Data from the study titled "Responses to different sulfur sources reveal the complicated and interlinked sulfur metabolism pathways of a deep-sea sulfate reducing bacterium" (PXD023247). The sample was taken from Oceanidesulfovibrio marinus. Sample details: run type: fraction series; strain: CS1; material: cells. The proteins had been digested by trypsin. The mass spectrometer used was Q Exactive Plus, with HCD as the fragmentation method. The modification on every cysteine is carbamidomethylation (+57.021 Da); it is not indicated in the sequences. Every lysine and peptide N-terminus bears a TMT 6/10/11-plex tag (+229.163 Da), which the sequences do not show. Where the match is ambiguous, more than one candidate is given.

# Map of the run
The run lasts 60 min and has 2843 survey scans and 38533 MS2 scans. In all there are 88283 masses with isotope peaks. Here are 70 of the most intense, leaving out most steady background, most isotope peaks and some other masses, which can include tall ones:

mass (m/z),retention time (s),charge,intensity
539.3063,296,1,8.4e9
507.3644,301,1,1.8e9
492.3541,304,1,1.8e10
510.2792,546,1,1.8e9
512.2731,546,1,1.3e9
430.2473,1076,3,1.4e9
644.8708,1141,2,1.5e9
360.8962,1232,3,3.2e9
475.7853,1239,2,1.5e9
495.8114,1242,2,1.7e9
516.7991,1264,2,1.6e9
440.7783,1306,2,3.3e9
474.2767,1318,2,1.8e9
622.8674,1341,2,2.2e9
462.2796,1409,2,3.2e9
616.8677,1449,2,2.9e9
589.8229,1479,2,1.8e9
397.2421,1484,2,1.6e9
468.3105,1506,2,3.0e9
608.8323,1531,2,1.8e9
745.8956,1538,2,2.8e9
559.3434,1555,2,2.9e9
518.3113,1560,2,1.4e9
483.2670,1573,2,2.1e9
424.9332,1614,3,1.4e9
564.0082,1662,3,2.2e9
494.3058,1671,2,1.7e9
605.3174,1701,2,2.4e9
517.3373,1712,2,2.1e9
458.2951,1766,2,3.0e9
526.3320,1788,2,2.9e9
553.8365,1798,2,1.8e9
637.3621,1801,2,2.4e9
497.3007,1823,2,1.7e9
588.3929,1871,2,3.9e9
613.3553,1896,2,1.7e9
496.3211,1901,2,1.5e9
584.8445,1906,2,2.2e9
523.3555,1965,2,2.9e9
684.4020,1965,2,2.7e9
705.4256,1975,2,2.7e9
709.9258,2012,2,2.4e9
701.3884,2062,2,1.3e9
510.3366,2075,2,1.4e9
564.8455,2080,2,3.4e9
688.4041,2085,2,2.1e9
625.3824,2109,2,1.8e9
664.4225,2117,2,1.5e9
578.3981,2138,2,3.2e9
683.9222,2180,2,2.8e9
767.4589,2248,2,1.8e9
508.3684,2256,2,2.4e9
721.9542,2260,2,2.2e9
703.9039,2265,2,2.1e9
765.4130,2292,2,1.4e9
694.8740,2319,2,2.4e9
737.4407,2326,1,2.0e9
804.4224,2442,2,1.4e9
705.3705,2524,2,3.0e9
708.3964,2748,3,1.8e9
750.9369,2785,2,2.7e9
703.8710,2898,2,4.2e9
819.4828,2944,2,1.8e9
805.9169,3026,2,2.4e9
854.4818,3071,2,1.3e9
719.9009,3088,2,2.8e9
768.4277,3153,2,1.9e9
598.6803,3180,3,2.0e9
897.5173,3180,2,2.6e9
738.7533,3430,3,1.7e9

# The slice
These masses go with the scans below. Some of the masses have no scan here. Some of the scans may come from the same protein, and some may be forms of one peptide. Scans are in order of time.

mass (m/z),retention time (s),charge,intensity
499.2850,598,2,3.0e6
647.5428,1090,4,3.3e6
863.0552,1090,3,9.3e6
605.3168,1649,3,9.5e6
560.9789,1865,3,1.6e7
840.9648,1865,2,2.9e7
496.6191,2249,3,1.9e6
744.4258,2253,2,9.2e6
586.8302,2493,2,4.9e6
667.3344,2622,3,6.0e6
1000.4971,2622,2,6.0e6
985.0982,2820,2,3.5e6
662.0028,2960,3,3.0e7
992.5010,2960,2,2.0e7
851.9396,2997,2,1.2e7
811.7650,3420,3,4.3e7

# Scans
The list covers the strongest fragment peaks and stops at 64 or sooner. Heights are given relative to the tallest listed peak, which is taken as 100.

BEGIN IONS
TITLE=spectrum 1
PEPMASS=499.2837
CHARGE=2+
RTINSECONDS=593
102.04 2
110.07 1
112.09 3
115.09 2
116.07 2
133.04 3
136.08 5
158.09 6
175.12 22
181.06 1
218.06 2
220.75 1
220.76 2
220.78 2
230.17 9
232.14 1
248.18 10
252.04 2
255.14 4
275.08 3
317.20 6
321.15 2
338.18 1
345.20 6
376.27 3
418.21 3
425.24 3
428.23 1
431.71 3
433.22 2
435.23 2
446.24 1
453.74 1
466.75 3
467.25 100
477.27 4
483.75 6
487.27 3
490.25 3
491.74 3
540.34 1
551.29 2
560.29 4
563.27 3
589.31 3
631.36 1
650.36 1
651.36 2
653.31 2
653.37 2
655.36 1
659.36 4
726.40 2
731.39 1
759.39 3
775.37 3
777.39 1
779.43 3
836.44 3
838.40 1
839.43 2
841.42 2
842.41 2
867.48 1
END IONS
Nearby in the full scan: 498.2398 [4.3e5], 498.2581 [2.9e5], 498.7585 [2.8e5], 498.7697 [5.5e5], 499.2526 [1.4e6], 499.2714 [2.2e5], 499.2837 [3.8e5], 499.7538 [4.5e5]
Call: DAAPAAPR (98%)
What each peak is: 175.12 y1; 653.37 y7; 345.20 b1; 487.27 b3; 655.36 b5; 726.40 b6; 158.09 y1-17; 255.14 y2-17; 317.20 a1; 112.09 imm. R-17; 230.17 whole tag

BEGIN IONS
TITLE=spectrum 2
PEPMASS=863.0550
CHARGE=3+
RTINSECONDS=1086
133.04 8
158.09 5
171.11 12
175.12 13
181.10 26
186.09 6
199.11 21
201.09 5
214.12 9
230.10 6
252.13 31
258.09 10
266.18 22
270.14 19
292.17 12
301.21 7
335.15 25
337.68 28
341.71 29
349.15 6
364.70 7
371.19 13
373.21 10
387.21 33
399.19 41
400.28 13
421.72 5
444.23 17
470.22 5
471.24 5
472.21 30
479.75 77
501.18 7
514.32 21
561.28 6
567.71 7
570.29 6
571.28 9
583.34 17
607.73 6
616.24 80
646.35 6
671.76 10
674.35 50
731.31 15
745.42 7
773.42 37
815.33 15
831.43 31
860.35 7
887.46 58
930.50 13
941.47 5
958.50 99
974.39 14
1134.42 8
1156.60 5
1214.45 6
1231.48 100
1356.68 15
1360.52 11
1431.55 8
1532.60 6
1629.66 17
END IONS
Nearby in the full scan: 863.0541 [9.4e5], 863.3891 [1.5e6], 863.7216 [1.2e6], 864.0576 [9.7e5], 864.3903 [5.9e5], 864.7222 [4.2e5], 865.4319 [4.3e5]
Call: AVNCVNAPTAEPCNECVHCR (99%)
What each peak is: 175.12 y1; 335.15 y2; 472.21 y3; 571.28 y4; 731.31 y5; 860.35 y6; 974.39 y7; 1134.42 y8; 567.71 y8^2; 1231.48 y9; 616.24 y9^2; 1360.52 y10; 1431.55 y11; 1532.60 y12; 1629.66 y13; 815.33 y13^2; 301.21 b1; 400.28 b2; 514.32 b3; 674.35 b4; 773.42 b5; 887.46 b6; 958.50 b7; 1156.60 b9; 1356.68 b11; 158.09 y1-17; 1214.45 y9-17; 607.73 y9-17^2; 671.76 y10-18^2; 941.47 b7-17; 646.35 a4; 745.42 a5; 930.50 a7; 171.11 int PT-28; 181.10 int PT-18; 186.09 int NA; 199.11 int PT; 201.09 int AE; 214.12 int VN; 230.10 int PC-28; 252.13 int APT-18; 258.09 int PC; 270.14 int APT; 399.19 int PTAE; 501.18 int EPCN; 133.04 imm. C(cam)

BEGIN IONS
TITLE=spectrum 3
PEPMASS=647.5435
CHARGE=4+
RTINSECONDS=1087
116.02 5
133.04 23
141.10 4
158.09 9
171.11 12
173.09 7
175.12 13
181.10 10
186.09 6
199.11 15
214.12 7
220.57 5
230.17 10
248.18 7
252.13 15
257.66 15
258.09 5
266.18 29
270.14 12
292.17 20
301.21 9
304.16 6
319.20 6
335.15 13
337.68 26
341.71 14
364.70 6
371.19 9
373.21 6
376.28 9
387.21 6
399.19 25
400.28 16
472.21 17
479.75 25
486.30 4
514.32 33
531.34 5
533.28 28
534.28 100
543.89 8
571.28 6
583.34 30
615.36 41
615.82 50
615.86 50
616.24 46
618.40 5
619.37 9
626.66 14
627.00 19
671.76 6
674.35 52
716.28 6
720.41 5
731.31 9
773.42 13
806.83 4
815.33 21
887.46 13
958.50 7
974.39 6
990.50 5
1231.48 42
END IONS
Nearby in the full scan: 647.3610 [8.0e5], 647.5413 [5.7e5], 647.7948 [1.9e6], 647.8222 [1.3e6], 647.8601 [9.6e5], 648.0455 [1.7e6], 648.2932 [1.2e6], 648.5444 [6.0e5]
Same neutral mass as scan 2, in a different charge state and at about the same time. Recurring here: that scan's y2, y3, y4, y5, y7, y9, y9^2 and y13^2.
Call: AVNCVNAPTAEPCNECVHCR (99%)
What each peak is: 175.12 y1; 335.15 y2; 472.21 y3; 571.28 y4; 731.31 y5; 974.39 y7; 1231.48 y9; 616.24 y9^2; 716.28 y11^2; 815.33 y13^2; 543.89 y13^3; 301.21 b1; 400.28 b2; 514.32 b3; 674.35 b4; 773.42 b5; 887.46 b6; 958.50 b7; 158.09 y1-17; 671.76 y10-18^2; 806.83 y13-17^2; 252.13 int APT-18; 270.14 int APT; 399.19 int PTAE; 133.04 imm. C(cam); 230.17 whole tag

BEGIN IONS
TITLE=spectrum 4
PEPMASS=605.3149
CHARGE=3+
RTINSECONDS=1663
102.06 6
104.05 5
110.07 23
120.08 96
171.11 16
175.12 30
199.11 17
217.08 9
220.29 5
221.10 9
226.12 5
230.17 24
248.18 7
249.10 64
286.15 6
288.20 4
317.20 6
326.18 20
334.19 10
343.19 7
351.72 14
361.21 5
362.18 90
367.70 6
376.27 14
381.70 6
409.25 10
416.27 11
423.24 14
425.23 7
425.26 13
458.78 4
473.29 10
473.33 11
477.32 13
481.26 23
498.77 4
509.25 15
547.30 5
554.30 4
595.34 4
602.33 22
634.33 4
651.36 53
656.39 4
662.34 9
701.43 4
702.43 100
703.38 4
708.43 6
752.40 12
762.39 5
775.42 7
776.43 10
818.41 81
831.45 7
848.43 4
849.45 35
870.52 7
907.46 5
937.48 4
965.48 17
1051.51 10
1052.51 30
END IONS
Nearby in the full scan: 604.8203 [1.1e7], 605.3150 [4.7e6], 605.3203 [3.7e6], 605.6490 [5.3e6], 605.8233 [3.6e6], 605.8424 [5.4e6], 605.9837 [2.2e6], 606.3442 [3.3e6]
Call: SVGETDFPTPEHIR (99%)
What each peak is: 175.12 y1; 288.20 y2; 425.26 y3; 554.30 y4; 651.36 y5; 326.18 y5^2; 752.40 y6; 425.23 y7^2; 498.77 y8^2; 317.20 b1; 416.27 b2; 473.29 b3; 602.33 b4; 703.38 b5; 818.41 b6; 965.48 b7; 634.33 y5-17; 367.70 y6-18^2; 831.45 y7-18; 937.48 a7; 907.46 p^2; 171.11 int PT-28; 199.11 int PT; 217.08 int TD; 102.06 imm. E; 110.07 imm. H; 120.08 imm. F; 230.17 whole tag

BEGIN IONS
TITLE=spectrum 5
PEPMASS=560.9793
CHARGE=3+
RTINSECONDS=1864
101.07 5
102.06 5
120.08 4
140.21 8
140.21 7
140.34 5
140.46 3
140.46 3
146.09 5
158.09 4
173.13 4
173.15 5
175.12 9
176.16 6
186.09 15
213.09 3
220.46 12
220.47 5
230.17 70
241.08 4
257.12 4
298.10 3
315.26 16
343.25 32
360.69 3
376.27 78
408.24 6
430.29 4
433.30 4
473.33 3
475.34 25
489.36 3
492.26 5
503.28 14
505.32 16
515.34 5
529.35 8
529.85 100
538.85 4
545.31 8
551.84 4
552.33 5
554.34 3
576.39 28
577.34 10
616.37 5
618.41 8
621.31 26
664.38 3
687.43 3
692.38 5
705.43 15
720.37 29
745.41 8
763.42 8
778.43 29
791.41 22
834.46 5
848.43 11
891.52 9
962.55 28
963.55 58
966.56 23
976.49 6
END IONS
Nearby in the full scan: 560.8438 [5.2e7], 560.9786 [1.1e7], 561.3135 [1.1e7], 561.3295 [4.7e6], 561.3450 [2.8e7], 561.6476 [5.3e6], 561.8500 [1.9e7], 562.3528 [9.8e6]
Call: FDEVAGQETVK (99%)
What each peak is: 376.27 y1; 475.34 y2; 576.39 y3; 705.43 y4; 492.26 b2; 621.31 b3; 720.37 b4; 791.41 b5; 848.43 b6; 976.49 b7; 408.24 y5-18^2; 692.38 a4; 763.42 a5; 257.12 int AGQ; 101.07 imm. Q; 102.06 imm. E; 120.08 imm. F; 230.17 whole tag

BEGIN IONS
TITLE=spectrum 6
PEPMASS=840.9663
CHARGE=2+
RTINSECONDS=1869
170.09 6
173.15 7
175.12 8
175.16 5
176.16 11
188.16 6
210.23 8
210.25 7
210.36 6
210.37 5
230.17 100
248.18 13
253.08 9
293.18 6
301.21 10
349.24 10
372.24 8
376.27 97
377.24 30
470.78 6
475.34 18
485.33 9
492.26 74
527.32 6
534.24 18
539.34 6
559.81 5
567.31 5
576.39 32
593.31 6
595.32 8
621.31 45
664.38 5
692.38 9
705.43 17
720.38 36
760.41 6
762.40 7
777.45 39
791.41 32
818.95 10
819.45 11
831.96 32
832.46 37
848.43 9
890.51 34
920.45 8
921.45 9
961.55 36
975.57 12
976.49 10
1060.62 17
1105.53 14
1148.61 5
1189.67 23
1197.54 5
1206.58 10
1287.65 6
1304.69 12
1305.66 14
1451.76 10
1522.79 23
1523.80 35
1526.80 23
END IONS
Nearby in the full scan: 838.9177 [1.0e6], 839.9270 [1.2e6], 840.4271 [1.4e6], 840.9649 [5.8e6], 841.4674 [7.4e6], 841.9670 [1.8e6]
The same neutral mass as scan 5, at another charge and at about the same time. Shared peaks include that scan's b4, b5, b6, b7, y1, y2, y3 and y4.
Call: FDEVAGQETVK (99%)
What each peak is: 376.27 y1; 475.34 y2; 576.39 y3; 705.43 y4; 890.51 y6; 961.55 y7; 1060.62 y8; 1189.67 y9; 1304.69 y10; 377.24 b1; 492.26 b2; 621.31 b3; 720.38 b4; 791.41 b5; 848.43 b6; 976.49 b7; 1105.53 b8; 1206.58 b9; 1305.66 b10; 1287.65 b10-18; 349.24 a1; 593.31 a3; 692.38 a4; 831.96 p-18^2; 832.46 p-17^2; 230.17 whole tag

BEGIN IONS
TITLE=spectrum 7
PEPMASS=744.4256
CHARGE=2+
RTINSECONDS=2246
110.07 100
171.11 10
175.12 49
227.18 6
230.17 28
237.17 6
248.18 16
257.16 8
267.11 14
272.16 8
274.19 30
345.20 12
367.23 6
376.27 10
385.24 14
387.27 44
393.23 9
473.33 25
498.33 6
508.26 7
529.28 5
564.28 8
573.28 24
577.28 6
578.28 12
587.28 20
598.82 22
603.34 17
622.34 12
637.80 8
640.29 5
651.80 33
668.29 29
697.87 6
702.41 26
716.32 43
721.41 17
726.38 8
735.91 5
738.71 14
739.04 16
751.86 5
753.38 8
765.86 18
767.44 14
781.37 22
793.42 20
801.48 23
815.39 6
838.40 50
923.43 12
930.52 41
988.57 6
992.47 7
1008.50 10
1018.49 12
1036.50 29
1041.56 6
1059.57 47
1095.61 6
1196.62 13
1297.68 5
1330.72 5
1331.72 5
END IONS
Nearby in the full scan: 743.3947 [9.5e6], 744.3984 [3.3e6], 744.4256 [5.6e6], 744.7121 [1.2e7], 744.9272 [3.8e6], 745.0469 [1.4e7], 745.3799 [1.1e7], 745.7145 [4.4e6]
Call: YTQVPGLPEVR (90%)
What each peak is: 175.12 y1; 274.19 y2; 767.44 y7; 1095.61 y10; 393.23 b1; 622.34 b3; 721.41 b4; 988.57 b7; 257.16 y2-17; 735.91 p-17^2; 230.17 whole tag
Likely co-fragmented peptide: DYCLGPTHEEVVTDLVR/3 at m/z 744.71, with 387.27 y3; 508.26 b2; 603.34 y5; 668.29 b3; 702.41 y6; 781.37 b4; 801.48 y7; 838.40 b5; 930.52 y8; 1036.50 b7; 1059.57 y9; 1196.62 y10; 1297.68 y11

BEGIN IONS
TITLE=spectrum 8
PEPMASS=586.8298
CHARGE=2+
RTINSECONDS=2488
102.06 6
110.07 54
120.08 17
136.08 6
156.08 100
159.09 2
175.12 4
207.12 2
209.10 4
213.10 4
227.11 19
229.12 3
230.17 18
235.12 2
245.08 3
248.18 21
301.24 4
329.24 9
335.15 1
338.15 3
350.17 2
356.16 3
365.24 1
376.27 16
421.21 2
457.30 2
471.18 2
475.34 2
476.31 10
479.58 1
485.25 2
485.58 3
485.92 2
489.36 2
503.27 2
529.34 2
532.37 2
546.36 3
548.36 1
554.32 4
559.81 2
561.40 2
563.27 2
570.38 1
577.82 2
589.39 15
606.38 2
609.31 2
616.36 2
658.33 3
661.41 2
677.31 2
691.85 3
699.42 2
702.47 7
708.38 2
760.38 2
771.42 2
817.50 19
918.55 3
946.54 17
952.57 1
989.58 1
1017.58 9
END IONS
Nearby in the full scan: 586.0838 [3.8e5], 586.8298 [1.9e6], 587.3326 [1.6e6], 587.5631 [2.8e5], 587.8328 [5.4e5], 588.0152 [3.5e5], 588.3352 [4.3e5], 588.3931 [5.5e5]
Call: VFIIDEAH (99%)
What each peak is: 156.08 y1; 227.11 y2; 356.16 y3; 471.18 y4; 329.24 b1; 476.31 b2; 589.39 b3; 702.47 b4; 817.50 b5; 946.54 b6; 1017.58 b7; 209.10 y2-18; 338.15 y3-18; 301.24 a1; 561.40 a3; 918.55 a6; 989.58 a7; 577.82 p-18^2; 229.12 int ID; 245.08 int DE; 102.06 imm. E; 110.07 imm. H; 120.08 imm. F; 230.17 whole tag

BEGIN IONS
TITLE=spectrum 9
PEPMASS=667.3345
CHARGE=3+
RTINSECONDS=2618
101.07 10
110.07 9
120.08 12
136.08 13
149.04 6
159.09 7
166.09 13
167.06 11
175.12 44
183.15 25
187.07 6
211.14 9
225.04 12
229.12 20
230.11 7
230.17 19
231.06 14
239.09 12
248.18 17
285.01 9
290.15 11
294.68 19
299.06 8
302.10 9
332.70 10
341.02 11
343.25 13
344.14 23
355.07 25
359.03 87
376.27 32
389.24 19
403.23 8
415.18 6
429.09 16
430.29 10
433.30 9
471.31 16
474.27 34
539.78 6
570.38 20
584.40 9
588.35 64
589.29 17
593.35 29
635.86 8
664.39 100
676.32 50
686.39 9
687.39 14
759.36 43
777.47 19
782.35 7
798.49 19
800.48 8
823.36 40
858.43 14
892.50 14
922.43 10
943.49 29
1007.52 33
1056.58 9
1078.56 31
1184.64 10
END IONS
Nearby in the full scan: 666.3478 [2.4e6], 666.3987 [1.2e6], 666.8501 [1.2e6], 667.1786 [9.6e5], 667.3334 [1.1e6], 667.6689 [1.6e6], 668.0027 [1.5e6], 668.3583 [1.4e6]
Call: ISYALDDAVM(ox)SDALDR (99%)
What each peak is: 175.12 y1; 290.15 y2; 403.23 y3; 474.27 y4; 589.29 y5; 676.32 y6; 823.36 y7; 922.43 y8; 343.25 b1; 430.29 b2; 593.35 b3; 664.39 b4; 777.47 b5; 892.50 b6; 1007.52 b7; 1078.56 b8; 759.36 y7-64; 858.43 y8-64; 302.10 int DDA; 344.14 int LDD; 415.18 int ALDD; 136.08 imm. Y; 230.17 whole tag

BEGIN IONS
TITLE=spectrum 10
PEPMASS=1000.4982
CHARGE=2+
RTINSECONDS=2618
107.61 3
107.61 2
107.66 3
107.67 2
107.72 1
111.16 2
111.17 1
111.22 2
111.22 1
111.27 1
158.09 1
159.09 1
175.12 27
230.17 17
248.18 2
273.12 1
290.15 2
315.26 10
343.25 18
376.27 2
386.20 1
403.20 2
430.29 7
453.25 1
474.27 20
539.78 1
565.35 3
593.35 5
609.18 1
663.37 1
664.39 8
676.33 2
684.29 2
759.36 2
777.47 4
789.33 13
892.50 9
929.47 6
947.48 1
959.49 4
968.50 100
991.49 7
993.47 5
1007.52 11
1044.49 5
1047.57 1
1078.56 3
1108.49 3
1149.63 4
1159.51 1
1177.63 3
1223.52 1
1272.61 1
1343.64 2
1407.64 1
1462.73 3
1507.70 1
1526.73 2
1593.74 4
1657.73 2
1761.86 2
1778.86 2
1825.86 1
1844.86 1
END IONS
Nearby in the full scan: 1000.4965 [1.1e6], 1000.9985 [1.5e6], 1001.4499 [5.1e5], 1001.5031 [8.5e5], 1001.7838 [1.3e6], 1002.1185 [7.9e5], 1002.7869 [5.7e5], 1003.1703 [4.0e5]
Same neutral mass as scan 9, at another charge and at about the same time. The peaks in common include that scan's b5, b6, b7, b8, y1, y2, y4 and y6.
Call: ISYALDDAVM(ox)SDALDR (99%)
What each peak is: 175.12 y1; 290.15 y2; 474.27 y4; 676.33 y6; 993.47 y9; 1108.49 y10; 1223.52 y11; 1407.64 y13; 1657.73 y15; 343.25 b1; 430.29 b2; 593.35 b3; 664.39 b4; 777.47 b5; 892.50 b6; 1007.52 b7; 1078.56 b8; 1177.63 b9; 1526.73 b12; 1825.86 b15; 158.09 y1-17; 273.12 y2-17; 386.20 y3-17; 759.36 y7-64; 929.47 y9-64; 1044.49 y10-64; 1159.51 y11-64; 1272.61 y12-64; 1343.64 y13-64; 1593.74 y15-64; 1462.73 b12-64; 315.26 a1; 565.35 a3; 1149.63 a9; 968.50 p-64^2; 991.49 p-18^2; 230.17 whole tag

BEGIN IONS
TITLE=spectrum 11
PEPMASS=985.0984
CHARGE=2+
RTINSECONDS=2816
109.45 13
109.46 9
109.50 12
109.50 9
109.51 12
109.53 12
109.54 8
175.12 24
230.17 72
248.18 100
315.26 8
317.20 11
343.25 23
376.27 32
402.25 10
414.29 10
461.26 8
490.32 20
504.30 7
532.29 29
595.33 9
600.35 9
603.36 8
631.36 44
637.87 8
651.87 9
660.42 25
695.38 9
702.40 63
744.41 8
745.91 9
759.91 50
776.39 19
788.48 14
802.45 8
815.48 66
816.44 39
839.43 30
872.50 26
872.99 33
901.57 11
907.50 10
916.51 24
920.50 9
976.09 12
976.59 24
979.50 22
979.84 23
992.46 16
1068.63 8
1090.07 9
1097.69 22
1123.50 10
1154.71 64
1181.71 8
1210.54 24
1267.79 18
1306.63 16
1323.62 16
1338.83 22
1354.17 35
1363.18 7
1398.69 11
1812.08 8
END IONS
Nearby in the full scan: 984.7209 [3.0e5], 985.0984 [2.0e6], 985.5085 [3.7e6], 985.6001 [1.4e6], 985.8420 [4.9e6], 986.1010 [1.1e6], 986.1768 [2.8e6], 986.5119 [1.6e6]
Call: unknown

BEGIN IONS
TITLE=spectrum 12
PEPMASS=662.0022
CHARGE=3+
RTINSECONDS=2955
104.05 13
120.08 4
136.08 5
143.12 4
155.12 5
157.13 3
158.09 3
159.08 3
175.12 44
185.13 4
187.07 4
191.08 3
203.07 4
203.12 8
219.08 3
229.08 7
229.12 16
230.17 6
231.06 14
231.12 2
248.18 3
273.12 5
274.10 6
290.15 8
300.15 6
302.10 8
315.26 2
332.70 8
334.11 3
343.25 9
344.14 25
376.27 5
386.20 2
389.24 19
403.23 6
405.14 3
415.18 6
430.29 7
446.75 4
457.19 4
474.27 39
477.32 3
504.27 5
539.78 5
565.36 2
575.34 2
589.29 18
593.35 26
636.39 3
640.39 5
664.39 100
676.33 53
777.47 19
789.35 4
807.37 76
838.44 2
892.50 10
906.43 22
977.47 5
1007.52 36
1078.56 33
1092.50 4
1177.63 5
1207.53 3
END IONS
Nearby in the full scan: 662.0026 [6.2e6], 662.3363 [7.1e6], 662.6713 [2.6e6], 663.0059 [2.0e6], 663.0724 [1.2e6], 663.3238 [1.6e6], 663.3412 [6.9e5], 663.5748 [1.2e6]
Relative to scan 9, the neutral mass is about 16.00 Da lighter. The peaks in common include scan 9's b7, b8, y1, y2, y3, y4, y5 and y6. Moved by the same mass: that scan's y7 to 807.37, y8 to 906.43.
Call: ISYALDDAVMSDALDR (99%)
What each peak is: 175.12 y1; 290.15 y2; 403.23 y3; 474.27 y4; 589.29 y5; 676.33 y6; 807.37 y7; 906.43 y8; 977.47 y9; 1092.50 y10; 1207.53 y11; 343.25 b1; 430.29 b2; 593.35 b3; 664.39 b4; 777.47 b5; 892.50 b6; 1007.52 b7; 1078.56 b8; 1177.63 b9; 158.09 y1-17; 273.12 y2-17; 386.20 y3-17; 789.35 y7-18; 575.34 b3-18; 315.26 a1; 565.36 a3; 636.39 a4; 157.13 int AL-28; 159.08 int DA-28; 185.13 int AL; 187.07 int DA; 191.08 int MS-28; 203.07 int SD; 203.12 int VM-28; 219.08 int MS; 229.12 int LD; 231.06 int DD; 231.12 int VM; 274.10 int SDA; 300.15 int ALD; 302.10 int DDA; 334.11 int MSD; 344.14 int LDD; 405.14 int MSDA; 415.18 int ALDD; 104.05 imm. M; 136.08 imm. Y; 230.17 whole tag

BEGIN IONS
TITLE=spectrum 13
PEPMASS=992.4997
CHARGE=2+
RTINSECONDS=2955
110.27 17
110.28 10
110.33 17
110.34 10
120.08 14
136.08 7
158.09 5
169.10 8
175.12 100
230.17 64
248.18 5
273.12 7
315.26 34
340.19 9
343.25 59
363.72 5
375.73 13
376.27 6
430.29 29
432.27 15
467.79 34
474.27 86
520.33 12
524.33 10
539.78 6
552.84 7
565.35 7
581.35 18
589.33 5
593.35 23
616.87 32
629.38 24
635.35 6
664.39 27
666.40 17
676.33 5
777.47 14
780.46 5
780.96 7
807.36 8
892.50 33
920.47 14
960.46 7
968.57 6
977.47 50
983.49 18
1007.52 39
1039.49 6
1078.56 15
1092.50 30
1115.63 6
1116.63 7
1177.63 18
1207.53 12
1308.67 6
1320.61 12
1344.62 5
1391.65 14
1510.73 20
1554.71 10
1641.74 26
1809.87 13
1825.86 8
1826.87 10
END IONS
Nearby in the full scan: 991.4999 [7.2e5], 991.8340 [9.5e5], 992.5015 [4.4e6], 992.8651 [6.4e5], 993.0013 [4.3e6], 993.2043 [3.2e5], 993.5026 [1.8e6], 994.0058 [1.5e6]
The same neutral mass as scan 12, in a different charge state and at about the same time. The peaks in common include that scan's b9, y1, y4, y6, y7, y9, y10 and y11.
Call: ISYALDDAVMSDALDR (99%)
What each peak is: 175.12 y1; 474.27 y4; 676.33 y6; 807.36 y7; 977.47 y9; 1092.50 y10; 1207.53 y11; 1320.61 y12; 1391.65 y13; 1554.71 y14; 1641.74 y15; 343.25 b1; 430.29 b2; 593.35 b3; 664.39 b4; 777.47 b5; 892.50 b6; 1007.52 b7; 1078.56 b8; 1177.63 b9; 1308.67 b10; 1510.73 b12; 1809.87 b15; 158.09 y1-17; 273.12 y2-17; 315.26 a1; 565.35 a3; 983.49 p-18^2; 136.08 imm. Y; 230.17 whole tag

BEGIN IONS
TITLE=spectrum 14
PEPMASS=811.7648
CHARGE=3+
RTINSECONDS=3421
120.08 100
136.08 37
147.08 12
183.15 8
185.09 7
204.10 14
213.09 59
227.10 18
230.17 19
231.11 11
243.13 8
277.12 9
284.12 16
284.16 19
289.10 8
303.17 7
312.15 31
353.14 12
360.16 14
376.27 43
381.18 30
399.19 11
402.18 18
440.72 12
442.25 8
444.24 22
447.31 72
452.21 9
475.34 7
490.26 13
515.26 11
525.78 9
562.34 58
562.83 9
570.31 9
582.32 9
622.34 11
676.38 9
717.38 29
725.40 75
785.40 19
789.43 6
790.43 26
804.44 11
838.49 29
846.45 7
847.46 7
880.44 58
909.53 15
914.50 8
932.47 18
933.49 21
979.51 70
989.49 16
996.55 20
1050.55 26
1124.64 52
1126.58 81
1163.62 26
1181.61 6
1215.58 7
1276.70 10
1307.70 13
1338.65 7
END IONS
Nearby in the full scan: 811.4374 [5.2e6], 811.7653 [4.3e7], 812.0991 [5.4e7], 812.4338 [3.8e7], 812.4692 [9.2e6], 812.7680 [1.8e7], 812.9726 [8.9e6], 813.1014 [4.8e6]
Call: PDGAFYVFPDVSALYDAK (99%)
What each peak is: 376.27 y1; 447.31 y2; 562.34 y3; 725.40 y4; 838.49 y5; 909.53 y6; 996.55 y7; 1307.70 y10; 442.25 b2; 570.31 b4; 717.38 b5; 880.44 b6; 979.51 b7; 1126.58 b8; 1338.65 b10; 185.09 int PD-28; 213.09 int PD; 312.15 int PDV; 360.16 int FPD; 399.19 int PDVS; 120.08 imm. F; 136.08 imm. Y; 230.17 whole tag

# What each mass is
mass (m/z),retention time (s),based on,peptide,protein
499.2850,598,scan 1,DAAPAAPR,dnaX
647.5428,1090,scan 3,AVNCVNAPTAEPCNECVHCR,dnaX
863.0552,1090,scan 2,AVNCVNAPTAEPCNECVHCR,dnaX
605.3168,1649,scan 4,SVGETDFPTPEHIR,Pyridoxal phosphate-dependent aminotransferase (A0ABX6NHG1)
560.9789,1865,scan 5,FDEVAGQETVK,dnaX
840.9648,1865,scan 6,FDEVAGQETVK,dnaX
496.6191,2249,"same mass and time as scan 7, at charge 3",YTQVPGLPEVR,Pyridoxal phosphate-dependent aminotransferase (A0ABX6NHG1)
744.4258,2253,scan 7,YTQVPGLPEVR,Pyridoxal phosphate-dependent aminotransferase (A0ABX6NHG1)
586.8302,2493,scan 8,VFIIDEAH,dnaX
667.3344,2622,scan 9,ISYALDDAVM(ox)SDALDR,Pyridoxal phosphate-dependent aminotransferase (A0ABX6NHG1)
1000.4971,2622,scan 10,ISYALDDAVM(ox)SDALDR,Pyridoxal phosphate-dependent aminotransferase (A0ABX6NHG1)
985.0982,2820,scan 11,not assigned,-
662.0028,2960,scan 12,ISYALDDAVMSDALDR,Pyridoxal phosphate-dependent aminotransferase (A0ABX6NHG1)
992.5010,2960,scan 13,ISYALDDAVMSDALDR,Pyridoxal phosphate-dependent aminotransferase (A0ABX6NHG1)
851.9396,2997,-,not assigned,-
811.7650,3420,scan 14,PDGAFYVFPDVSALYDAK,Pyridoxal phosphate-dependent aminotransferase (A0ABX6NHG1)

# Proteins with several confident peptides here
- Scans 1, 2, 3, 5, 6 and 8: 4 peptides of DNA polymerase III subunit gamma/tau (dnaX, A0ABX6NKG0). These scans cover residues 14-24, 60-79, 121-128 and 421-428 of its 702 residues.
- Scans 4, 7, 9, 10, 12, 13 and 14: 4 peptides of Pyridoxal phosphate-dependent aminotransferase (E8L03_14165, A0ABX6NHG1). These scans cover residues 36-49, 63-73, 318-335 and 368-383 of its 391 residues.